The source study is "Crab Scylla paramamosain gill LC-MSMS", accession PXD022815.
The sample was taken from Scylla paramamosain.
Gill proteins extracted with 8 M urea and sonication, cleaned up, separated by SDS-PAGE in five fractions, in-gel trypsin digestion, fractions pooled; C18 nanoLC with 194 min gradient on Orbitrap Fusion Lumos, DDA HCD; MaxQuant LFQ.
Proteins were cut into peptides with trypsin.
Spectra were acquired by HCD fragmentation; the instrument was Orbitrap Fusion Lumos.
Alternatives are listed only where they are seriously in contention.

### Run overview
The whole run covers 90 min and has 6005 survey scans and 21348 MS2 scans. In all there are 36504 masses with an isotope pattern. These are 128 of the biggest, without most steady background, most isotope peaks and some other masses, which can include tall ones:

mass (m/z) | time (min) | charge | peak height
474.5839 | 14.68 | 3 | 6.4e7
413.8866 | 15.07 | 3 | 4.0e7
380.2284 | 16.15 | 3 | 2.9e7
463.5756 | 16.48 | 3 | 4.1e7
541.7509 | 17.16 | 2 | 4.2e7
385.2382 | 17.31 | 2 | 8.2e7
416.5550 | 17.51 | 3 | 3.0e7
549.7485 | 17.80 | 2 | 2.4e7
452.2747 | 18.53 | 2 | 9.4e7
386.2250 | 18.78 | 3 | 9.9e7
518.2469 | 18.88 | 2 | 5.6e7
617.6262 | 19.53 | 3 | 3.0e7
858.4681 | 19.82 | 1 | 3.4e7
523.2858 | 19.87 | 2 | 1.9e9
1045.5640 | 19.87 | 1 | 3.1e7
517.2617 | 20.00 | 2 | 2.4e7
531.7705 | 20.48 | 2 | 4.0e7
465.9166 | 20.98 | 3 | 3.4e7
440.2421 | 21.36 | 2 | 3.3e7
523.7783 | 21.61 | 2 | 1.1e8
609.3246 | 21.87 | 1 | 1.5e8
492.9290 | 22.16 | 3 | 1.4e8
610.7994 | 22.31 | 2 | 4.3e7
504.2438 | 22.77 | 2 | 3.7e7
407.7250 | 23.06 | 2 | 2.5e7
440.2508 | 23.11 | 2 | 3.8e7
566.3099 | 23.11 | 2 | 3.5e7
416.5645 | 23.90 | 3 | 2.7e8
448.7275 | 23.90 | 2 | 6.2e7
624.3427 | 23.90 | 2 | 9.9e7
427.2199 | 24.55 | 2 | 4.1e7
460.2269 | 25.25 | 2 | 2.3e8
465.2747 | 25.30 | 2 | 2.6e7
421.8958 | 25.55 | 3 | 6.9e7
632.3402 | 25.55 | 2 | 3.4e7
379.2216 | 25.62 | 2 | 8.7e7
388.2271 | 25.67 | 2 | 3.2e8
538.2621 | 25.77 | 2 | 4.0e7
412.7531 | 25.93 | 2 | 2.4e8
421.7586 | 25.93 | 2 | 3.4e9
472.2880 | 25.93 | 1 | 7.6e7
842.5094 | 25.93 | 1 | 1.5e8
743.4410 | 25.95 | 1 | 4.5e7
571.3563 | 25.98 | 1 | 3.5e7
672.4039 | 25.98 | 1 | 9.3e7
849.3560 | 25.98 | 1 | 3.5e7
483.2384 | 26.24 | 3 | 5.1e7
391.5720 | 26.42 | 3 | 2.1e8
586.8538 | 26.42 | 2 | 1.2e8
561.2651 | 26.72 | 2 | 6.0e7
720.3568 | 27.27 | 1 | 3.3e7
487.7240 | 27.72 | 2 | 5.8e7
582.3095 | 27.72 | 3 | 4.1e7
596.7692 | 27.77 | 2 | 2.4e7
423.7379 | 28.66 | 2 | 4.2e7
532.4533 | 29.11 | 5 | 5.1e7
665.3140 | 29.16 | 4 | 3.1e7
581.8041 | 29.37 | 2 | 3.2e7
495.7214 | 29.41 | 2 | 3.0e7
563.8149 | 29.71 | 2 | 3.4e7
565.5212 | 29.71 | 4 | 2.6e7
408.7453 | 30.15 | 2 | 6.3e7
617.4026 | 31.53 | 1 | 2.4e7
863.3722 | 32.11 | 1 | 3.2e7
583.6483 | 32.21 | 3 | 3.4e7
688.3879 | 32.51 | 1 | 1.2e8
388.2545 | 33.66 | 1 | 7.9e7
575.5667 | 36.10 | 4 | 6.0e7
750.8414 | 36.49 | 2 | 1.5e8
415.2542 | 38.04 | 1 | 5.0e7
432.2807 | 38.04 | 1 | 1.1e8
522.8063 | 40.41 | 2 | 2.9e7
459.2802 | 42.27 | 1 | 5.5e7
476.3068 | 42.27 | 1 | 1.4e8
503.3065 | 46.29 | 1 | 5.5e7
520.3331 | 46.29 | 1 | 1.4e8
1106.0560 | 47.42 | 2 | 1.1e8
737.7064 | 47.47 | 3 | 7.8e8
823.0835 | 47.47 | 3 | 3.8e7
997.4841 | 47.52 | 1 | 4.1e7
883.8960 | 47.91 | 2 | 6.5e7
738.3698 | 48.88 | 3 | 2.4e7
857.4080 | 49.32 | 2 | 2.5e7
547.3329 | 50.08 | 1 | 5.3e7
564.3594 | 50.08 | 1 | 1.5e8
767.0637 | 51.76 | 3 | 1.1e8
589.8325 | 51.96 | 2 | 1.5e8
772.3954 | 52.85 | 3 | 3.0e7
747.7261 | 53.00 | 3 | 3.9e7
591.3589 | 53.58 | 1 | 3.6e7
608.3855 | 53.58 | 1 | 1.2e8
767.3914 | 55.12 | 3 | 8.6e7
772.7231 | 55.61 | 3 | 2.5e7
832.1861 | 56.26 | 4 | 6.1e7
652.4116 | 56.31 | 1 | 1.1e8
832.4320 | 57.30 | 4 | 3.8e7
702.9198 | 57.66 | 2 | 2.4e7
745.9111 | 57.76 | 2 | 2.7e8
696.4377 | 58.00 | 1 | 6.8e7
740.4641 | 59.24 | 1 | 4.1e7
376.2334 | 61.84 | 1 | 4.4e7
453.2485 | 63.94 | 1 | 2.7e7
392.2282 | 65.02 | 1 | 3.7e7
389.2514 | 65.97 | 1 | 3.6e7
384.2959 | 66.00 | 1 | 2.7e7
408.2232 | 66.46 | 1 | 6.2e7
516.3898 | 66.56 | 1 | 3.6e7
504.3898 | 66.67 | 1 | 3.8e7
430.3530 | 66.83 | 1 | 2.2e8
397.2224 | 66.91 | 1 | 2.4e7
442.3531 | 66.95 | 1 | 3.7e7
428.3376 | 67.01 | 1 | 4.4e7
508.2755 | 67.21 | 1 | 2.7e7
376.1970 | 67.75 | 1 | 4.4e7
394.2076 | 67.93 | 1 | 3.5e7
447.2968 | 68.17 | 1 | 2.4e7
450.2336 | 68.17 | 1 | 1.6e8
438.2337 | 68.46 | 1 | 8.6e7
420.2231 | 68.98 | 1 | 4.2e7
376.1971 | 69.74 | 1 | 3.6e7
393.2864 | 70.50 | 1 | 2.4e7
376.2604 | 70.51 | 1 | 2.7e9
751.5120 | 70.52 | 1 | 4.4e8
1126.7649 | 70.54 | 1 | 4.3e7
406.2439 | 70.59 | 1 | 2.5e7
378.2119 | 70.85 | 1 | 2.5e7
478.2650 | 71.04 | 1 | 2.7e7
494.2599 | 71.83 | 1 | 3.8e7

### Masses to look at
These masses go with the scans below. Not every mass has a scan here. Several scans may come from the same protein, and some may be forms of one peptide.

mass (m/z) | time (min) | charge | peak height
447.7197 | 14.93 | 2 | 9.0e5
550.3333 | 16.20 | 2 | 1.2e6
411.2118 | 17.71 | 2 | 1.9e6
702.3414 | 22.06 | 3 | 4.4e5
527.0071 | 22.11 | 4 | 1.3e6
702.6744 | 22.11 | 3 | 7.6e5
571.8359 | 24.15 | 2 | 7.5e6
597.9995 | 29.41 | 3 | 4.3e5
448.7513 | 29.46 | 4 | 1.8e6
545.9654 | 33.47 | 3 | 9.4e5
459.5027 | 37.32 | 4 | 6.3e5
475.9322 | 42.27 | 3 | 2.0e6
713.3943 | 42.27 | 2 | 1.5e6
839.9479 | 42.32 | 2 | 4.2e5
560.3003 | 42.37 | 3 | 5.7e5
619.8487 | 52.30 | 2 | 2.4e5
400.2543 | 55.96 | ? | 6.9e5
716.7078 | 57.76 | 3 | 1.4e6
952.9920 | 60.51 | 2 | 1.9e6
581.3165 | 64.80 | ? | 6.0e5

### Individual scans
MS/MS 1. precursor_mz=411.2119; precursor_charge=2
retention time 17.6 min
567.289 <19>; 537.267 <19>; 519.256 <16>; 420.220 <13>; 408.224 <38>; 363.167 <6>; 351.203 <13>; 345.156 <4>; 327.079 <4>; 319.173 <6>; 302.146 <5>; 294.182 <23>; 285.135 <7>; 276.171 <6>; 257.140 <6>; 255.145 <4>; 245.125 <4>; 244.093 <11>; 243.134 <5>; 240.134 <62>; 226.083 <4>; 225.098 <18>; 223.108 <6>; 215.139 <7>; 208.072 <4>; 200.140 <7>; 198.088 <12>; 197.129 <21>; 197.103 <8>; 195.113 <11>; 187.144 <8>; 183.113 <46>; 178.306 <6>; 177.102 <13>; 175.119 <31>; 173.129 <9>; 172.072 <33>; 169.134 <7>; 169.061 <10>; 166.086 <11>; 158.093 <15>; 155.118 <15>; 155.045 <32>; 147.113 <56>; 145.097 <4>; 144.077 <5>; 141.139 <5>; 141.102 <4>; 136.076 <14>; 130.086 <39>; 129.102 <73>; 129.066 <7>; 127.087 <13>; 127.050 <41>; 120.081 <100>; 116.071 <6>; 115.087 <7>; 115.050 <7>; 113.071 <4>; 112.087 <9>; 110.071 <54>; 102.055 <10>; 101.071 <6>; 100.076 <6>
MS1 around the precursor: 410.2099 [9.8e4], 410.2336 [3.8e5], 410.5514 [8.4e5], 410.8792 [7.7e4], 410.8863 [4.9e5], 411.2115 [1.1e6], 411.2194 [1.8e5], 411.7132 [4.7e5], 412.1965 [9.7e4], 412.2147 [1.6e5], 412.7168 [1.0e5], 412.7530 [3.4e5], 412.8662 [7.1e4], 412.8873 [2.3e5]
Ions assigned:
mz,ion
102.055,imm. E
120.081,imm. F
129.102,y1-H2O
130.086,y1-NH3
144.077,a2
147.113,y1
155.045,b2-NH3
172.072,b2
226.083,int(EGG-H2O)
244.093,int(EGG)
276.171,y2-H2O
294.182,y2
351.203,y3
408.224,y4
519.256,y5-H2O
537.267,y5
Likeliest peptide: GNIEGGFK
Conf.: secure
Source protein: Discoidal lipoprotein and beta-glucan binding protein (A0A7T1ND56)

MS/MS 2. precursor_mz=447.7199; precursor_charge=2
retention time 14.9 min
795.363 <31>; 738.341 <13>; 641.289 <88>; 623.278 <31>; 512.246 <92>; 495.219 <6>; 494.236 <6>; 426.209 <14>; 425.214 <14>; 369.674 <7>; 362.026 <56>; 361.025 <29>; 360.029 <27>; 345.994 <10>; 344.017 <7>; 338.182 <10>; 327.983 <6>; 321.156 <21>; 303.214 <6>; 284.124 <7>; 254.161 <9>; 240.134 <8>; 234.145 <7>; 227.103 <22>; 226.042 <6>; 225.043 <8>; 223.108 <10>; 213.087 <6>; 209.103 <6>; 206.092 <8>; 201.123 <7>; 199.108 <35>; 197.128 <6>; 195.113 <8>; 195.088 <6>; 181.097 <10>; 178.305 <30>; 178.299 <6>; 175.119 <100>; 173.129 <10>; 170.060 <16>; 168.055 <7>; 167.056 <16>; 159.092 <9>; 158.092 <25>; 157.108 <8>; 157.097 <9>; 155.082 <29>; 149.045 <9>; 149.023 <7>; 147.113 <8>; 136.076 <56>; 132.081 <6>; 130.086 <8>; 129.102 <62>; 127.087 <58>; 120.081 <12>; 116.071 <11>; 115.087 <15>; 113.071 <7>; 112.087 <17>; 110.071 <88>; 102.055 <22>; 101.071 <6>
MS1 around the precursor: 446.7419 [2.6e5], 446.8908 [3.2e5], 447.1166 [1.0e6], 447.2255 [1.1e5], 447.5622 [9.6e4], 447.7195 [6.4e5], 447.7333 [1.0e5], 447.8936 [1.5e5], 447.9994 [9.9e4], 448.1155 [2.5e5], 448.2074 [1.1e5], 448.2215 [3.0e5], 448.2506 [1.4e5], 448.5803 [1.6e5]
Ions assigned:
mz,ion
102.055,imm. E
112.087,imm. R-NH3
127.087,int(GP-CO)
129.102,a2
136.076,imm. Y
155.082,int(GP)
157.097,b2
157.108,y1-H2O
158.092,y1-NH3
175.119,y1
199.108,int(PE-CO)
227.103,int(PE)
284.124,int(GPE)
321.156,y2-NH3
338.182,y2
369.674,y6^2+
425.214,y3
494.236,y4-H2O
495.219,y4-NH3
512.246,y4
623.278,y5-H2O
641.289,y5
738.341,y6
795.363,y7
Likeliest peptide: VGPESSYR
Conf.: secure
Source protein: Discoidal lipoprotein and beta-glucan binding protein (A0A7T1ND56)

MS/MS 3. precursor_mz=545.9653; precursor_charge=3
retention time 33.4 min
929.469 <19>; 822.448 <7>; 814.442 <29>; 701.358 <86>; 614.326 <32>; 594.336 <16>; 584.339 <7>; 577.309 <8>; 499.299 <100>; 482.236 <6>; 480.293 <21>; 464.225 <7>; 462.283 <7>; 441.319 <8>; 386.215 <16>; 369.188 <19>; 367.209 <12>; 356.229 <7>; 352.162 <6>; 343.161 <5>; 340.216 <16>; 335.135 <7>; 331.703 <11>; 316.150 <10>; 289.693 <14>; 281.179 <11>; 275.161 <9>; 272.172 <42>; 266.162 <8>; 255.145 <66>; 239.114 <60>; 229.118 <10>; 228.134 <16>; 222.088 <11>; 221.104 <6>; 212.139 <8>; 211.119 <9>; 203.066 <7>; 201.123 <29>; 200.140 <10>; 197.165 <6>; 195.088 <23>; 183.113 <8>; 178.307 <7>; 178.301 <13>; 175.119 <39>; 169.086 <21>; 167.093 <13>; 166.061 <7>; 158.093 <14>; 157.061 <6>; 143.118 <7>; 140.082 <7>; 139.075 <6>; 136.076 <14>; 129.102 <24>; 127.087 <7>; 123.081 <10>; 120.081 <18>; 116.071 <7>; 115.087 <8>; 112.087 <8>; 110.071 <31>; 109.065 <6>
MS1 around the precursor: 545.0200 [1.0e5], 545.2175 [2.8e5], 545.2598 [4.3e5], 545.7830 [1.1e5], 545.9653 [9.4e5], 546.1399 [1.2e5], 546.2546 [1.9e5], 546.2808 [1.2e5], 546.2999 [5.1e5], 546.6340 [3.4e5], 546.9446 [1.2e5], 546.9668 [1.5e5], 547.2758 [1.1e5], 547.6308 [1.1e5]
Ions assigned:
mz,ion
110.071,imm. H
112.087,imm. R-NH3
158.093,y1-NH3
175.119,y1
183.113,int(IS-H2O)
200.140,int(IN-CO)
201.123,int(IS)
203.066,int(SD)
211.119,a2
221.104,b2-H2O
228.134,int(IN)
229.118,int(ID)
239.114,b2
255.145,y2-NH3
266.162,int(HK)
272.172,y2
316.150,int(DIS)
343.161,int(NID)
356.229,int(KIN)
367.209,b3
369.188,y3-NH3
386.215,y3
462.283,b4-H2O
480.293,b4
499.299,y4
577.309,b5-NH3
594.336,b5
614.326,y5
701.358,y6
814.442,y7
822.448,b7
929.469,y8
Likeliest peptide: THKINIDISDLNPR
Conf.: secure
Source protein: Discoidal lipoprotein and beta-glucan binding protein (A0A7T1ND56)

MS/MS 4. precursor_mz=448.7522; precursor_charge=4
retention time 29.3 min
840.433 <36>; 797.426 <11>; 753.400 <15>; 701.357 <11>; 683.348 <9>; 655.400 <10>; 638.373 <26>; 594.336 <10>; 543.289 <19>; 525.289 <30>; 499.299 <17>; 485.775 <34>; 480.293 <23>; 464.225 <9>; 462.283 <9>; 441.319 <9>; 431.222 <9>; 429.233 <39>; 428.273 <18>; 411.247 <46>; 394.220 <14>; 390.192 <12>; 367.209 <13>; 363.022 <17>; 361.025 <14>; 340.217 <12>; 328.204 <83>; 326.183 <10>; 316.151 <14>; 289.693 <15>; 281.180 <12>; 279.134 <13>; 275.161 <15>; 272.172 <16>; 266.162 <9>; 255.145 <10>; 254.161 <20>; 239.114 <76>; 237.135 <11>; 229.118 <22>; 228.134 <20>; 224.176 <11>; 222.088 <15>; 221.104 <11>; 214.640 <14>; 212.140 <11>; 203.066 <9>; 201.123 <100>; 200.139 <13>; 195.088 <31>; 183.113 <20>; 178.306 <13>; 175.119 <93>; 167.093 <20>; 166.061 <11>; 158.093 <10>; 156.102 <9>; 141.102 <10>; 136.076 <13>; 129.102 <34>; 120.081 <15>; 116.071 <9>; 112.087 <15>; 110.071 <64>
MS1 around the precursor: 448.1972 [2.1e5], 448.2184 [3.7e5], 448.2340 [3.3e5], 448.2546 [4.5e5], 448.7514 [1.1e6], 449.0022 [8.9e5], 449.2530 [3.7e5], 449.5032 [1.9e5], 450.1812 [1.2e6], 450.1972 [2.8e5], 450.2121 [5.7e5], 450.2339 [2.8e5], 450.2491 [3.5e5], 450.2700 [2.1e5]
Against scan 3, this peptide measures about 156.11 Da heavier. Recurring here: that scan's b2, b3, b4, b5 and y1. Shifted by that mass: scan 3's y2 to 428.273 (y3 here), y4 to 655.400 (y5 here).
Ions assigned:
mz,ion
110.071,imm. H
112.087,imm. R-NH3
158.093,y1-NH3
175.119,y1
183.113,int(IS-H2O)
200.139,int(IN-CO)
201.123,int(IS)
203.066,int(SD)
214.640,y3^2+
221.104,b2-H2O
228.134,int(IN)
229.118,int(ID)
239.114,b2
254.161,int(PR)
266.162,int(HK)
316.151,int(DIS)
328.204,y5^2+
367.209,b3
411.247,y3-NH3
428.273,y3
429.233,y7^2+
462.283,b4-H2O
480.293,b4
485.775,y8^2+
525.289,y4-NH3
543.289,y9^2+
594.336,b5
638.373,y5-NH3
655.400,y5
753.400,y6-NH3
840.433,y7-NH3
Likeliest peptide: THKINIDISDLNPRR
Conf.: secure
Source protein: Discoidal lipoprotein and beta-glucan binding protein (A0A7T1ND56)

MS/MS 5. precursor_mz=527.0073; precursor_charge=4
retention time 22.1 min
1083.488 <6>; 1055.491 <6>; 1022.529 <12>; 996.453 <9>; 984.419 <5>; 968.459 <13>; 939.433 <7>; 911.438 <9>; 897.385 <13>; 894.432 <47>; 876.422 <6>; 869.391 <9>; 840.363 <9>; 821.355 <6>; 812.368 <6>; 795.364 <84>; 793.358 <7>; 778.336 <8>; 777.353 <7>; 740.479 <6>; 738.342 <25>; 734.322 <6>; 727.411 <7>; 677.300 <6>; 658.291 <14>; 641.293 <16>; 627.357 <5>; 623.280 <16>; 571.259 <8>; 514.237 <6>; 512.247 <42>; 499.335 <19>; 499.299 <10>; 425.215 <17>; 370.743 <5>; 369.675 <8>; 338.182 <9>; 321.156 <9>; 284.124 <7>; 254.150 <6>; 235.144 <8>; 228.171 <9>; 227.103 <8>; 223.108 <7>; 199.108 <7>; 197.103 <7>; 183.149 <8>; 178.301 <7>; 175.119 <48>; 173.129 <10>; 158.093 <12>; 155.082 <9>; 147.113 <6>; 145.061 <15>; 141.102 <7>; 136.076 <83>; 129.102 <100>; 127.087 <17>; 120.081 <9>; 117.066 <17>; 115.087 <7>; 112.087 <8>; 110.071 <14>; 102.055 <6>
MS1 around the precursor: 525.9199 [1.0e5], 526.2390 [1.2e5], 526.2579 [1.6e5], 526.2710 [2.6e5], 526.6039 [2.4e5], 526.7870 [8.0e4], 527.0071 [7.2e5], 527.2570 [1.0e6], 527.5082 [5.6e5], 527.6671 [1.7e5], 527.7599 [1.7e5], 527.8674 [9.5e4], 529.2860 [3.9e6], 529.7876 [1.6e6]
Against scan 2, this peptide measures about 1210.57 Da heavier. Shared peaks include scan 2's y1, y2, y3, y4, y5, y6, y6^2+ and y7.
Ions assigned:
mz,ion
102.055,imm. E
112.087,imm. R-NH3
117.066,a2
127.087,int(GP-CO)
136.076,imm. Y
145.061,b2
155.082,int(GP)
158.093,y1-NH3
175.119,y1
199.108,int(PE-CO)
227.103,int(PE)
228.171,int(VK)
254.150,int(VGP)
284.124,int(GPE)
321.156,y2-NH3
338.182,y2
369.675,y6^2+
425.215,y3
512.247,y4
514.237,int(NQRD)
623.280,y5-H2O
641.293,y5
658.291,b6
738.342,y6
777.353,y7-H2O
778.336,y7-NH3
793.358,a7
795.364,y7
821.355,b7
876.422,y8-H2O
894.432,y8
984.419,b8
1022.529,y9
1055.491,a9
1083.488,b9
Likeliest peptide: SGNQRDYYVKVGPESSYR
Conf.: secure
Source protein: Discoidal lipoprotein and beta-glucan binding protein (A0A7T1ND56)

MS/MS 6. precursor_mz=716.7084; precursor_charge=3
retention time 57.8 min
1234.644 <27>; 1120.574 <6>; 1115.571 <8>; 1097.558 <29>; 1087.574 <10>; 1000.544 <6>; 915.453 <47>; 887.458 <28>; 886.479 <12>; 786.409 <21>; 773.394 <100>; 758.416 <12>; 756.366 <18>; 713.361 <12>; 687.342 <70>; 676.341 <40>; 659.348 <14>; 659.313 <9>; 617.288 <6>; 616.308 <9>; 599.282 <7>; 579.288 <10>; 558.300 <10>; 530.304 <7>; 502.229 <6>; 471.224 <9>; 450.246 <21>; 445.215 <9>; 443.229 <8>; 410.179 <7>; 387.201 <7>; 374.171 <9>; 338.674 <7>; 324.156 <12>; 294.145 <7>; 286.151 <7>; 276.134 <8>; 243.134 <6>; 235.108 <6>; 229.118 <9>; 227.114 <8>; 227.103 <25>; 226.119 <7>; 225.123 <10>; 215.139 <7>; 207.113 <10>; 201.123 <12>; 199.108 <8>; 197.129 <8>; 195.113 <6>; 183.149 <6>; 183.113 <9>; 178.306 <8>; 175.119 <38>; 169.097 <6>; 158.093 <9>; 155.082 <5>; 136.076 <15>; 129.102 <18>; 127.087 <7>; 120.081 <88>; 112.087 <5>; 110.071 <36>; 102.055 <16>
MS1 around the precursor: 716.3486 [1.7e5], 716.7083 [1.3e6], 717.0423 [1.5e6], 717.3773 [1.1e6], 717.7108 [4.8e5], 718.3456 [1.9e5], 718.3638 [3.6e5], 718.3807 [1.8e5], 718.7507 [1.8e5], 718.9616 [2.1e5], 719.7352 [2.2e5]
Ions assigned:
mz,ion
102.055,imm. E
112.087,imm. R-NH3
120.081,imm. F
158.093,y1-NH3
175.119,y1
183.113,int(SI-H2O)
195.113,int(PP)
199.108,int(PE-CO)
201.123,int(SI)
207.113,int(SF-CO)
215.139,int(IE-CO)
225.123,int(IE-H2O)
227.103,int(PE)
227.114,b2-NH3
229.118,int(EV)
235.108,int(SF)
243.134,int(IE)
276.134,int(FQ)
286.151,y2-NH3
324.156,int(PPE)
338.674,y5^2+
374.171,int(PEF)
387.201,y6^2+
445.215,b4
450.246,y3
471.224,int(PPEF)
502.229,int(PEFQ)
530.304,a5
558.300,b5
579.288,y4
599.282,int(PPEFQ)
659.313,y5-NH3
659.348,a6
676.341,y5
687.342,b6
756.366,y6-NH3
758.416,a7
773.394,y6
786.409,b7
886.479,y7
887.458,y15-NH3^2+
915.453,b8
1087.574,a10
1097.558,b10-H2O
1115.571,b10
1120.574,y9
Likeliest peptide: SRNSIEVELSFLPPEFQR
Conf.: secure
Source protein: Discoidal lipoprotein and beta-glucan binding protein (A0A7T1ND56)

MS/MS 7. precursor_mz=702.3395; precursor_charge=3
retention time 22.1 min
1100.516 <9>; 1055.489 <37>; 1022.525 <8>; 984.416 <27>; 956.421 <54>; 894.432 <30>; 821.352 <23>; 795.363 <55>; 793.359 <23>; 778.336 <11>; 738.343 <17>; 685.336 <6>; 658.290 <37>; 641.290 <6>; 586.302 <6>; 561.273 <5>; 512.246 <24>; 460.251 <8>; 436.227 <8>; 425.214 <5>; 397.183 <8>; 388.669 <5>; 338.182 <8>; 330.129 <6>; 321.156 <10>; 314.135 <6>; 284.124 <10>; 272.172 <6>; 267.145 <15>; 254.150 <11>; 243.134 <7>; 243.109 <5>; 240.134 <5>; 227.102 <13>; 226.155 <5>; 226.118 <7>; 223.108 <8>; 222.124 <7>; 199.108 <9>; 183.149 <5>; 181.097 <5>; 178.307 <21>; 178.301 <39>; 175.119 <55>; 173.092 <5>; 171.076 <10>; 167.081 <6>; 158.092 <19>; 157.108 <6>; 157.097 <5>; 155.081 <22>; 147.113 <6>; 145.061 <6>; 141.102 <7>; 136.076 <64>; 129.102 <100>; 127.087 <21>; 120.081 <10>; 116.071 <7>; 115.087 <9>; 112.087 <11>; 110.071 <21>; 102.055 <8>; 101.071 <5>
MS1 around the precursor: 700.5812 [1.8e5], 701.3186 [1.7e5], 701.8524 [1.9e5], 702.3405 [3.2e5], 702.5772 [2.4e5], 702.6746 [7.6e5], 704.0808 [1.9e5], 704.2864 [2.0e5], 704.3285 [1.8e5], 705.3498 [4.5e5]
The same neutral mass as scan 5, in a different charge state and at about the same time. Shared peaks include that scan's y2, y3, y4, y5, y6, y7, y8 and y9.
Ions assigned:
mz,ion
101.071,imm. Q
102.055,imm. E
112.087,imm. R-NH3
136.076,imm. Y
145.061,b2
157.108,y1-H2O
158.092,y1-NH3
175.119,y1
254.150,int(VGP)
284.124,int(GPE)
314.135,int(PES)
321.156,y2-NH3
338.182,y2
425.214,y3
512.246,y4
641.290,y5
658.290,b6
738.343,y6
778.336,y7-NH3
793.359,a7
795.363,y7
821.352,b7
894.432,y8
956.421,a8
984.416,b8
1022.525,y9
Likeliest peptide: SGNQRDYYVKVGPESSYR
Conf.: secure
Source protein: Discoidal lipoprotein and beta-glucan binding protein (A0A7T1ND56)

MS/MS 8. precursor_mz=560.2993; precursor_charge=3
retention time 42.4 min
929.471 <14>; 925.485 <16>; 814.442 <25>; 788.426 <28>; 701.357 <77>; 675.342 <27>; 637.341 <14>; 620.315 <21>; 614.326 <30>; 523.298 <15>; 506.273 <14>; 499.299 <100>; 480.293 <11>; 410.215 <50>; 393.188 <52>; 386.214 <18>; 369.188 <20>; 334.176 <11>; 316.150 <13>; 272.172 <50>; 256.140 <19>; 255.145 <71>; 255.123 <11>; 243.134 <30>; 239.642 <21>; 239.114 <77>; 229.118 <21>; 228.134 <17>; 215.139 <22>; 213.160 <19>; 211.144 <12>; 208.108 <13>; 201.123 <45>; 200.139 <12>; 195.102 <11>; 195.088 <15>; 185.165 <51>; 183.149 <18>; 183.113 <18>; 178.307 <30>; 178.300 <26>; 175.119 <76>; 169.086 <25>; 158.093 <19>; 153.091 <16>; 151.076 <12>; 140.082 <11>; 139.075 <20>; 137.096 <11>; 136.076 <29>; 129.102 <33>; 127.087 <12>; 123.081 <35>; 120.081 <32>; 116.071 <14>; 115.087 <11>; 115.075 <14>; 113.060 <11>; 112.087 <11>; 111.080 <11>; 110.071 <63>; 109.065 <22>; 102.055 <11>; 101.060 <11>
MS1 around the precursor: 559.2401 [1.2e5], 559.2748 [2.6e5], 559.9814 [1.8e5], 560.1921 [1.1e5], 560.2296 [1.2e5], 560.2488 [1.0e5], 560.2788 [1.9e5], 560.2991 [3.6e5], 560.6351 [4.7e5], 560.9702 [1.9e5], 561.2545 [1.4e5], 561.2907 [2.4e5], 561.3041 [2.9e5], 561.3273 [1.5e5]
Against scan 3, this peptide measures about 43.00 Da heavier. Shared peaks include scan 3's y1, y2, y3, y4, y5, y6, y7 and y8. Moved by the same mass: scan 3's b3 to 410.215, b4 to 523.298, b5 to 637.341.
Ions assigned:
mz,ion
110.071,imm. H
112.087,imm. R-NH3
158.093,y1-NH3
175.119,y1
183.113,int(IS-H2O)
200.139,int(IN-CO)
201.123,int(IS)
228.134,int(IN)
229.118,int(ID)
239.114,b2
255.145,y2-NH3
272.172,y2
316.150,int(DIS)
369.188,y3-NH3
386.214,y3
393.188,b3-NH3
410.215,b3
499.299,y4
506.273,b4-NH3
523.298,b4
614.326,y5
620.315,b5-NH3
637.341,b5
701.357,y6
814.442,y7
929.471,y8
Likeliest peptide: THK(+43.01)INIDISDLNPR
Conf.: probable
Source protein: Discoidal lipoprotein and beta-glucan binding protein (A0A7T1ND56)

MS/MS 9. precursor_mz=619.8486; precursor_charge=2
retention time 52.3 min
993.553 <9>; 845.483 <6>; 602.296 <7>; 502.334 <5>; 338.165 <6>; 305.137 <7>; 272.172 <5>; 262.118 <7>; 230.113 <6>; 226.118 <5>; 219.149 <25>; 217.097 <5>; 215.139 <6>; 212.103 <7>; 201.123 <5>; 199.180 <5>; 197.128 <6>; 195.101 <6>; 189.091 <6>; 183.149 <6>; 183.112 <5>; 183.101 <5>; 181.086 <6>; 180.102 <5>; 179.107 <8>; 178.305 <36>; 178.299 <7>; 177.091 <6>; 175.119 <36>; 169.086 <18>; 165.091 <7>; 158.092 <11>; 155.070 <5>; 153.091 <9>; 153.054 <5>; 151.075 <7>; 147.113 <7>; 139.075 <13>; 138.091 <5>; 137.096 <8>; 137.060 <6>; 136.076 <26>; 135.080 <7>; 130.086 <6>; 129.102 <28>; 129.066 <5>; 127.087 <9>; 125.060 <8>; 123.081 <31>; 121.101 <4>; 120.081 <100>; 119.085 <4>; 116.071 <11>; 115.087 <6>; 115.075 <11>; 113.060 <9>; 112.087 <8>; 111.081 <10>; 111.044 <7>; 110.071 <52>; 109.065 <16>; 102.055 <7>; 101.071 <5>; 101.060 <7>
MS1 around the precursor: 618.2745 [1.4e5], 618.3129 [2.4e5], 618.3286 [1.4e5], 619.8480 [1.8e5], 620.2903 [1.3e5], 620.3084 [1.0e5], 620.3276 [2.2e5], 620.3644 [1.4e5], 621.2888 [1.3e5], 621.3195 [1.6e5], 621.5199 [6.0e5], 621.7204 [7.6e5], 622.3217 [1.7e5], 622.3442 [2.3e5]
Ions assigned:
mz,ion
101.071,imm. Q
112.087,imm. R-NH3
120.081,imm. F
158.092,y1-NH3
175.119,y1
219.149,a2
502.334,y4
845.483,y7
Likeliest peptide: FVFNTQLTIR
Conf.: probable
Source protein: Discoidal lipoprotein and beta-glucan binding protein (A0A7T1ND56)

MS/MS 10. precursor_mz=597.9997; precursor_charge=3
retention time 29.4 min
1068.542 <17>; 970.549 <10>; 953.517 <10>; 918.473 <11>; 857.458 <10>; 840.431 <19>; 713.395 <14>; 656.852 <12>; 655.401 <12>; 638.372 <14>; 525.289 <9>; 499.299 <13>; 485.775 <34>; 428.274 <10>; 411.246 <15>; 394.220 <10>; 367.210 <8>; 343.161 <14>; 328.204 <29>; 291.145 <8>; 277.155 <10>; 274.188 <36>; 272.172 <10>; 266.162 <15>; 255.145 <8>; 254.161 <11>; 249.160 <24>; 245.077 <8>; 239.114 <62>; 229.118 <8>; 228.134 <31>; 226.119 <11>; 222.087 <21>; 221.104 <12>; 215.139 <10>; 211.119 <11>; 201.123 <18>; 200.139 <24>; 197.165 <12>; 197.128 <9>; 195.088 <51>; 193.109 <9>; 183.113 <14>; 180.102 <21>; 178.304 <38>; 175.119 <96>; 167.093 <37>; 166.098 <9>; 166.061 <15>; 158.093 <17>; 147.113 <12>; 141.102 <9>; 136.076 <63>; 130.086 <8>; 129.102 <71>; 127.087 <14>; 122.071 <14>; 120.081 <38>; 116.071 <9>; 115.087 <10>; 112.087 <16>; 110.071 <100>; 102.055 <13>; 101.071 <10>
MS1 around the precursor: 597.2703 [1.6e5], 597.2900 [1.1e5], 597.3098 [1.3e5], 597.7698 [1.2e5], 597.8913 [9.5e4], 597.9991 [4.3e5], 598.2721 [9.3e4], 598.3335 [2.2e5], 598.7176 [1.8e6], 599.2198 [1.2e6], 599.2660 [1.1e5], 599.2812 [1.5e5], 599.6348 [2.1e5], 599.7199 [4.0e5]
The same neutral mass as scan 4, at another charge and at about the same time. Recurring here: that scan's b2, b3, y1, y3, y5, y5^2+ and y8^2+.
Ions assigned:
mz,ion
110.071,imm. H
112.087,imm. R-NH3
158.093,y1-NH3
175.119,y1
211.119,a2
221.104,b2-H2O
239.114,b2
328.204,y5^2+
343.161,int(NID)
367.210,b3
411.246,y3-NH3
428.274,y3
485.775,y8^2+
525.289,y4-NH3
638.372,y5-NH3
655.401,y5
656.852,y11^2+
713.395,y12^2+
840.431,y7-NH3
857.458,y7
953.517,y8-NH3
970.549,y8
1068.542,y9-NH3
Likeliest peptide: THKINIDISDLNPRR
Conf.: secure
Source protein: Discoidal lipoprotein and beta-glucan binding protein (A0A7T1ND56)

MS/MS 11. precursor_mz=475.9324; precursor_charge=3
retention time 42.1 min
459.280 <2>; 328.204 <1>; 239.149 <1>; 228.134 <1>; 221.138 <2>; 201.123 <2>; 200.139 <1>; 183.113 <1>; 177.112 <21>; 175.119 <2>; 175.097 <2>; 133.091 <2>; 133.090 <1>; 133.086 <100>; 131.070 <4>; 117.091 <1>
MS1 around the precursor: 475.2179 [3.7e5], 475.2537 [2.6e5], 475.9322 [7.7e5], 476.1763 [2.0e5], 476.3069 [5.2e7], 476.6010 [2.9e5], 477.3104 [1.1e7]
Compared with scan 4, the neutral mass is about 366.20 Da lighter. The peaks in common include scan 4's y1 and y5^2+. Shifted by that mass: that scan's b5 to 228.134 (b2 here).
Ions assigned:
mz,ion
175.119,y1
200.139,a2
228.134,b2
328.204,y5^2+
Likeliest peptide: INIDISDLNPRR
Conf.: probable
Source protein: Discoidal lipoprotein and beta-glucan binding protein (A0A7T1ND56)

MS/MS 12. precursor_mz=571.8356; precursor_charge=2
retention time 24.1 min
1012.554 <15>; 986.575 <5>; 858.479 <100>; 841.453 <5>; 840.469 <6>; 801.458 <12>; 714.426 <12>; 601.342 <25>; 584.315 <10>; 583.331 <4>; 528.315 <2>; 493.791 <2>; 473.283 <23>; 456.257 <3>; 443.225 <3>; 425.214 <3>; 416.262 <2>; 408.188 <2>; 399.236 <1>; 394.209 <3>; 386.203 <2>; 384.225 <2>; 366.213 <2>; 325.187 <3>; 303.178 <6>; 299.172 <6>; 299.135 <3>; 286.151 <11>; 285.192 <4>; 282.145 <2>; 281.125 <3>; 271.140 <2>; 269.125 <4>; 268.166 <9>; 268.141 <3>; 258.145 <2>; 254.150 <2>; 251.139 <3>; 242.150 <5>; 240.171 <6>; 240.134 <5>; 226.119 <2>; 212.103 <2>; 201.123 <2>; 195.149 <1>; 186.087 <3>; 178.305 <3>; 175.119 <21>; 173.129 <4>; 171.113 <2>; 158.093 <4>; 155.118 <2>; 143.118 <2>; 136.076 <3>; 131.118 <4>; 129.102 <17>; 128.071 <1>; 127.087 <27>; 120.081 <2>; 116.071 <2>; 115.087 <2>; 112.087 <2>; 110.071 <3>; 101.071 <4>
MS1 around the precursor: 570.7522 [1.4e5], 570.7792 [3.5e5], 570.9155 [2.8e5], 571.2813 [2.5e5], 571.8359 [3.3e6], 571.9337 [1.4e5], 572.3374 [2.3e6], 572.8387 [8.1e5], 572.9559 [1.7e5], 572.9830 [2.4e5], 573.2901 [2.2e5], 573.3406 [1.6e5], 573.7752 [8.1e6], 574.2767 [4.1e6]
Ions assigned:
mz,ion
101.071,imm. Q
112.087,imm. R-NH3
129.102,a1
143.118,int(GI-CO)
158.093,y1-NH3
171.113,int(GI)
173.129,int(SI-CO)
175.119,y1
186.087,int(QG)
201.123,int(SI)
240.134,int(GSI-H2O)
242.150,int(IQ)
258.145,int(GSI)
268.166,b2-NH3
285.192,b2
286.151,y2-NH3
299.172,int(IQG)
303.178,y2
325.187,b3-NH3
386.203,int(GSIQ)
399.236,y3-NH3
416.262,y3
456.257,y4-NH3
473.283,y4
493.791,y9^2+
584.315,y5-NH3
601.342,y5
714.426,y6
801.458,y7
840.469,y8-H2O
841.453,y8-NH3
858.479,y8
986.575,y9
Likeliest peptide: (+43.01)-LKGSIQGIQR
Conf.: favoured
Next best: LK(+43.01)GSIQGIQR [outside chance]
These differ only in where the modification sits.
Source protein: Discoidal lipoprotein and beta-glucan binding protein (A0A7T1ND56)

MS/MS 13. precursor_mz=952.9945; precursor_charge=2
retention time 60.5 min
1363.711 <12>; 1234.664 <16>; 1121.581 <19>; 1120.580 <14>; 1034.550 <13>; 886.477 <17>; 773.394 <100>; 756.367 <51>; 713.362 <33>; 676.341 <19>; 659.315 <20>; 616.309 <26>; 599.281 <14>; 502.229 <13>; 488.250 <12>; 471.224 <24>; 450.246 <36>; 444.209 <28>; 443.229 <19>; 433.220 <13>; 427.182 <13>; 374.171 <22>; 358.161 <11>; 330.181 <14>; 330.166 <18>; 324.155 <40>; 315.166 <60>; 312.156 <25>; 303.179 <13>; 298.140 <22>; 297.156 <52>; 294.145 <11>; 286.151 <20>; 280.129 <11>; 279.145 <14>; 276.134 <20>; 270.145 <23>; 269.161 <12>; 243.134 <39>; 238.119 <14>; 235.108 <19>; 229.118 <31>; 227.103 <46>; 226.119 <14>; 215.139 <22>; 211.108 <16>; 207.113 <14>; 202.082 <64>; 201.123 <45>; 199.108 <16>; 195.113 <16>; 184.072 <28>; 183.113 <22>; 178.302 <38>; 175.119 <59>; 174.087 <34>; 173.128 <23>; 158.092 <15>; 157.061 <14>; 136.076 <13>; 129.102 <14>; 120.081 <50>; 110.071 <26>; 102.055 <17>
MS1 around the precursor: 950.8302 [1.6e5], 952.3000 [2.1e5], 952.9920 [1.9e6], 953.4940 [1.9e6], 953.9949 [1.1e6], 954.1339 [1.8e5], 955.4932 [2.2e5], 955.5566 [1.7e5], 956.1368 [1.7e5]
Against scan 6, the neutral mass is about 243.13 Da lighter. Recurring here: scan 6's y1, y3, y5, y6, y7 and y9. Shifted by that mass: scan 6's b4 to 202.082 (b2 here), b5 to 315.166 (b3 here), b6 to 444.209 (b4 here).
Ions assigned:
mz,ion
102.055,imm. E
120.081,imm. F
158.092,y1-NH3
173.128,int(SI-CO)
174.087,a2
175.119,y1
183.113,int(SI-H2O)
184.072,b2-H2O
195.113,int(PP)
199.108,int(PE-CO)
201.123,int(SI)
202.082,b2
207.113,int(SF-CO)
211.108,int(EV-H2O)
215.139,int(IE-CO)
227.103,int(PE)
229.118,int(EV)
235.108,int(SF)
243.134,int(IE)
276.134,int(FQ)
286.151,y2-NH3
297.156,b3-H2O
298.140,b3-NH3
303.179,y2
312.156,int(SIE-H2O)
315.166,b3
324.155,int(PPE)
330.166,int(SIE)
358.161,int(EVE)
374.171,int(PEF)
427.182,b4-NH3
433.220,y3-NH3
444.209,b4
450.246,y3
471.224,int(PPEF)
502.229,int(PEFQ)
599.281,int(PPEFQ)
659.315,y5-NH3
676.341,y5
756.367,y6-NH3
773.394,y6
886.477,y7
1120.580,y9
1121.581,y9 M+1
Likeliest peptide: NSIEVELSFLPPEFQR
Conf.: secure
Source protein: Discoidal lipoprotein and beta-glucan binding protein (A0A7T1ND56)

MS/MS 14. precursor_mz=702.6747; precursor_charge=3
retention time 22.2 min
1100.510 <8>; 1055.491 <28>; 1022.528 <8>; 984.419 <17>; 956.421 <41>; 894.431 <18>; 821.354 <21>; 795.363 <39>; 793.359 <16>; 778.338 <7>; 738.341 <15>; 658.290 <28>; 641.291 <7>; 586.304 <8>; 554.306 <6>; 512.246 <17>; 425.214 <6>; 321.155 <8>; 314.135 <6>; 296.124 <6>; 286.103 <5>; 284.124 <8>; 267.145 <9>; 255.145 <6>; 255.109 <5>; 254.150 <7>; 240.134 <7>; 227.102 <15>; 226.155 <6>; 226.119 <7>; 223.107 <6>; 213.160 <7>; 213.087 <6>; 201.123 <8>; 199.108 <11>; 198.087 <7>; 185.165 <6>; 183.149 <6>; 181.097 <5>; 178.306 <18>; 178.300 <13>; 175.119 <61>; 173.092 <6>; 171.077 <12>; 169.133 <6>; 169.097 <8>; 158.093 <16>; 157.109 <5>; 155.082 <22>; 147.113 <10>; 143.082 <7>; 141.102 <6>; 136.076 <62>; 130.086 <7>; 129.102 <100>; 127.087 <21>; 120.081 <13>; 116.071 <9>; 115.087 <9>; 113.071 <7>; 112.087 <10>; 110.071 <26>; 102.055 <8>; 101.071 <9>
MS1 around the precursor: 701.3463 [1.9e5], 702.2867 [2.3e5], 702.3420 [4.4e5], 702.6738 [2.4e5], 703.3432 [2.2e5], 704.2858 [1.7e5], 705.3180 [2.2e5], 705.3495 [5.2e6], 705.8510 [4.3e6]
Ions assigned:
mz,ion
101.071,imm. Q
102.055,imm. E
112.087,imm. R-NH3
136.076,imm. Y
157.109,y1-H2O
158.093,y1-NH3
175.119,y1
254.150,int(VGP)
284.124,int(GPE)
296.124,int(PES-H2O)
314.135,int(PES)
321.155,y2-NH3
425.214,y3
512.246,y4
641.291,y5
658.290,b6
738.341,y6
778.338,y7-NH3
793.359,a7
795.363,y7
821.354,b7
894.431,y8
956.421,a8
984.419,b8
1022.528,y9
Likeliest peptide: SGNQRDYYVKVGPESSYR selected as M+1
Conf.: secure
Source protein: Discoidal lipoprotein and beta-glucan binding protein (A0A7T1ND56)

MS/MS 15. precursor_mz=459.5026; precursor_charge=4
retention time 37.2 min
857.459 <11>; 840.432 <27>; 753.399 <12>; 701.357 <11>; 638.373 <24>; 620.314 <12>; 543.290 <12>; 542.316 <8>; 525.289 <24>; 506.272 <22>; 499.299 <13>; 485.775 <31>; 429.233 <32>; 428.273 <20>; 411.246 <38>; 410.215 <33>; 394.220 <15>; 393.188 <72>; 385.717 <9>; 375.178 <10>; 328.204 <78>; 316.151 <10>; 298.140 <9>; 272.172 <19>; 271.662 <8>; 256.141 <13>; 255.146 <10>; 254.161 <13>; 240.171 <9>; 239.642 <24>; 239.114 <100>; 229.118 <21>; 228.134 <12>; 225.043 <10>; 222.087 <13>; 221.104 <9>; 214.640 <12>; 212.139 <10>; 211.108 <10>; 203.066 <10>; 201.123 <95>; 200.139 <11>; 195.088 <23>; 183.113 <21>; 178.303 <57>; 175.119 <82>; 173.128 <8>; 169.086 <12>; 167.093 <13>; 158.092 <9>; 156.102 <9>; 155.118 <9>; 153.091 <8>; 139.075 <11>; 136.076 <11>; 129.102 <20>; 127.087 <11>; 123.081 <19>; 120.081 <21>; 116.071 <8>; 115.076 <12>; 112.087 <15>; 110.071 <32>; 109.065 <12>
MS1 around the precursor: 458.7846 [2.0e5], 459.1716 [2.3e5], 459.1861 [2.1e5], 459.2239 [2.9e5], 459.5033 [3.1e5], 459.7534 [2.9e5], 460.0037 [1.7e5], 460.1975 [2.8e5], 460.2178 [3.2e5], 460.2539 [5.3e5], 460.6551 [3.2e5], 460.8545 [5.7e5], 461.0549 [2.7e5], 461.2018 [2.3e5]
Relative to scan 4, the neutral mass is about 43.00 Da heavier. Recurring here: that scan's b2, y1, y3, y3^2+, y5^2+, y7^2+, y8^2+ and y9^2+. Moved by the same mass: that scan's b3 to 410.215.
Ions assigned:
mz,ion
110.071,imm. H
112.087,imm. R-NH3
158.092,y1-NH3
173.128,int(IS-CO)
175.119,y1
183.113,int(IS-H2O)
200.139,int(IN-CO)
201.123,int(IS)
203.066,int(SD)
214.640,y3^2+
221.104,b2-H2O
228.134,int(IN)
229.118,int(ID)
239.114,b2
254.161,int(PR)
271.662,y4^2+
298.140,int(DIS-H2O)
316.151,int(DIS)
328.204,y5^2+
385.717,y6^2+
393.188,b3-NH3
410.215,b3
411.246,y3-NH3
428.273,y3
429.233,y7^2+
485.775,y8^2+
506.272,b4-NH3
525.289,y4-NH3
542.316,y4
543.290,y9^2+
620.314,b5-NH3
638.373,y5-NH3
753.399,y6-NH3
840.432,y7-NH3
857.459,y7
Likeliest peptide: THK(+43.01)INIDISDLNPRR
Conf.: probable
Source protein: Discoidal lipoprotein and beta-glucan binding protein (A0A7T1ND56)

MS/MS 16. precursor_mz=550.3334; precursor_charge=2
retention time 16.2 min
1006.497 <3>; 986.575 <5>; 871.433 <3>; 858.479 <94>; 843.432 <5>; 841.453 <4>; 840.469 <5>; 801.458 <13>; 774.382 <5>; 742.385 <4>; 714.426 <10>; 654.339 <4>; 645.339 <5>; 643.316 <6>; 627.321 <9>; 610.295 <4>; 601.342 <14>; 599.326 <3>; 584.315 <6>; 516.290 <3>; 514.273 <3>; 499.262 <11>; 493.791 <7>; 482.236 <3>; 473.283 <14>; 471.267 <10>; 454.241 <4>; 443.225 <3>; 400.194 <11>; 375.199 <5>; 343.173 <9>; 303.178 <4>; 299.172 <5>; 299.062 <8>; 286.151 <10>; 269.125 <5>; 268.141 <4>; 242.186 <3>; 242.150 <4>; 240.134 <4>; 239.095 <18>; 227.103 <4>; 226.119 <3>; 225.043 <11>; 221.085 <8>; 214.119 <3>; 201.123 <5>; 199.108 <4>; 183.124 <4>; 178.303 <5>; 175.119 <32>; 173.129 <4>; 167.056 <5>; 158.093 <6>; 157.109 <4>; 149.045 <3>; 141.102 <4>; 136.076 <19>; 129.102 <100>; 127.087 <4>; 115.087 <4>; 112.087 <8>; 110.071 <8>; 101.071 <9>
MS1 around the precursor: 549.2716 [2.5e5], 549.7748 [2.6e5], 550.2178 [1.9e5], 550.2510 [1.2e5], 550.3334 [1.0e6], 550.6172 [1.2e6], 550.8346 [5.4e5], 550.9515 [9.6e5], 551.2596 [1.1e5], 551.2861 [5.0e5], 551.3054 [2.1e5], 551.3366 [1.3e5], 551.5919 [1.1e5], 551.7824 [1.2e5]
Ions assigned:
mz,ion
101.071,imm. Q
112.087,imm. R-NH3
157.109,y1-H2O
158.093,y1-NH3
175.119,y1
242.186,b2
286.151,y2-NH3
299.172,int(IQG)
303.178,y2
473.283,y4
493.791,y9^2+
584.315,y5-NH3
601.342,y5
714.426,y6
801.458,y7
840.469,y8-H2O
841.453,y8-NH3
858.479,y8
986.575,y9
Likeliest peptide: LKGSIQGIQR
Conf.: secure
Source protein: Discoidal lipoprotein and beta-glucan binding protein (A0A7T1ND56)
Another precursor seems to contribute: RADGVQYTVERAER (3+, m/z 550.62): b3 343.173, y3 375.199, b4 400.194, b5 499.262, b6 627.321

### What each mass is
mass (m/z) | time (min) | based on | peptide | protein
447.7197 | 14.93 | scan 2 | VGPESSYR | Discoidal lipoprotein and beta-glucan binding protein (A0A7T1ND56)
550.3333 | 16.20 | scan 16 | LKGSIQGIQR | Discoidal lipoprotein and beta-glucan binding protein (A0A7T1ND56)
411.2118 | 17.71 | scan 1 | GNIEGGFK | Discoidal lipoprotein and beta-glucan binding protein (A0A7T1ND56)
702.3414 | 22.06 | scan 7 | SGNQRDYYVKVGPESSYR | Discoidal lipoprotein and beta-glucan binding protein (A0A7T1ND56)
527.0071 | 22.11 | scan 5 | SGNQRDYYVKVGPESSYR | Discoidal lipoprotein and beta-glucan binding protein (A0A7T1ND56)
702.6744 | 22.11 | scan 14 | SGNQRDYYVKVGPESSYR selected as M+1 | Discoidal lipoprotein and beta-glucan binding protein (A0A7T1ND56)
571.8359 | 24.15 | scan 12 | (+43.01)-LKGSIQGIQR (site uncertain) | Discoidal lipoprotein and beta-glucan binding protein (A0A7T1ND56)
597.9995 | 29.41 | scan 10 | THKINIDISDLNPRR | Discoidal lipoprotein and beta-glucan binding protein (A0A7T1ND56)
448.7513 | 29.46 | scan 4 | THKINIDISDLNPRR | Discoidal lipoprotein and beta-glucan binding protein (A0A7T1ND56)
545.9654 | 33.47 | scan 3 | THKINIDISDLNPR | Discoidal lipoprotein and beta-glucan binding protein (A0A7T1ND56)
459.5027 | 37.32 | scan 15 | THK(+43.01)INIDISDLNPRR | Discoidal lipoprotein and beta-glucan binding protein (A0A7T1ND56)
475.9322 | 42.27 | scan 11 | INIDISDLNPRR | Discoidal lipoprotein and beta-glucan binding protein (A0A7T1ND56)
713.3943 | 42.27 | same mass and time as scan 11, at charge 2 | INIDISDLNPRR | Discoidal lipoprotein and beta-glucan binding protein (A0A7T1ND56)
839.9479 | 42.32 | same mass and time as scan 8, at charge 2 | THK(+43.01)INIDISDLNPR | Discoidal lipoprotein and beta-glucan binding protein (A0A7T1ND56)
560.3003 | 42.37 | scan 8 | THK(+43.01)INIDISDLNPR | Discoidal lipoprotein and beta-glucan binding protein (A0A7T1ND56)
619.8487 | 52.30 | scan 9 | FVFNTQLTIR | Discoidal lipoprotein and beta-glucan binding protein (A0A7T1ND56)
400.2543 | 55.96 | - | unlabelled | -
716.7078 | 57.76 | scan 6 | SRNSIEVELSFLPPEFQR | Discoidal lipoprotein and beta-glucan binding protein (A0A7T1ND56)
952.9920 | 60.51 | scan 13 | NSIEVELSFLPPEFQR | Discoidal lipoprotein and beta-glucan binding protein (A0A7T1ND56)
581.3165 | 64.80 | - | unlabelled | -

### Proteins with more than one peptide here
- Scans 1, 2, 3, 4, 5, 6, 7, 8, 9, 10, 11, 12, 13, 14, 15 and 16: 10 peptides of Discoidal lipoprotein and beta-glucan binding protein (A0A7T1ND56). These scans cover residues 3437-3454, 3458-3475, 3553-3562 and 3568-3600 of its 4831 residues.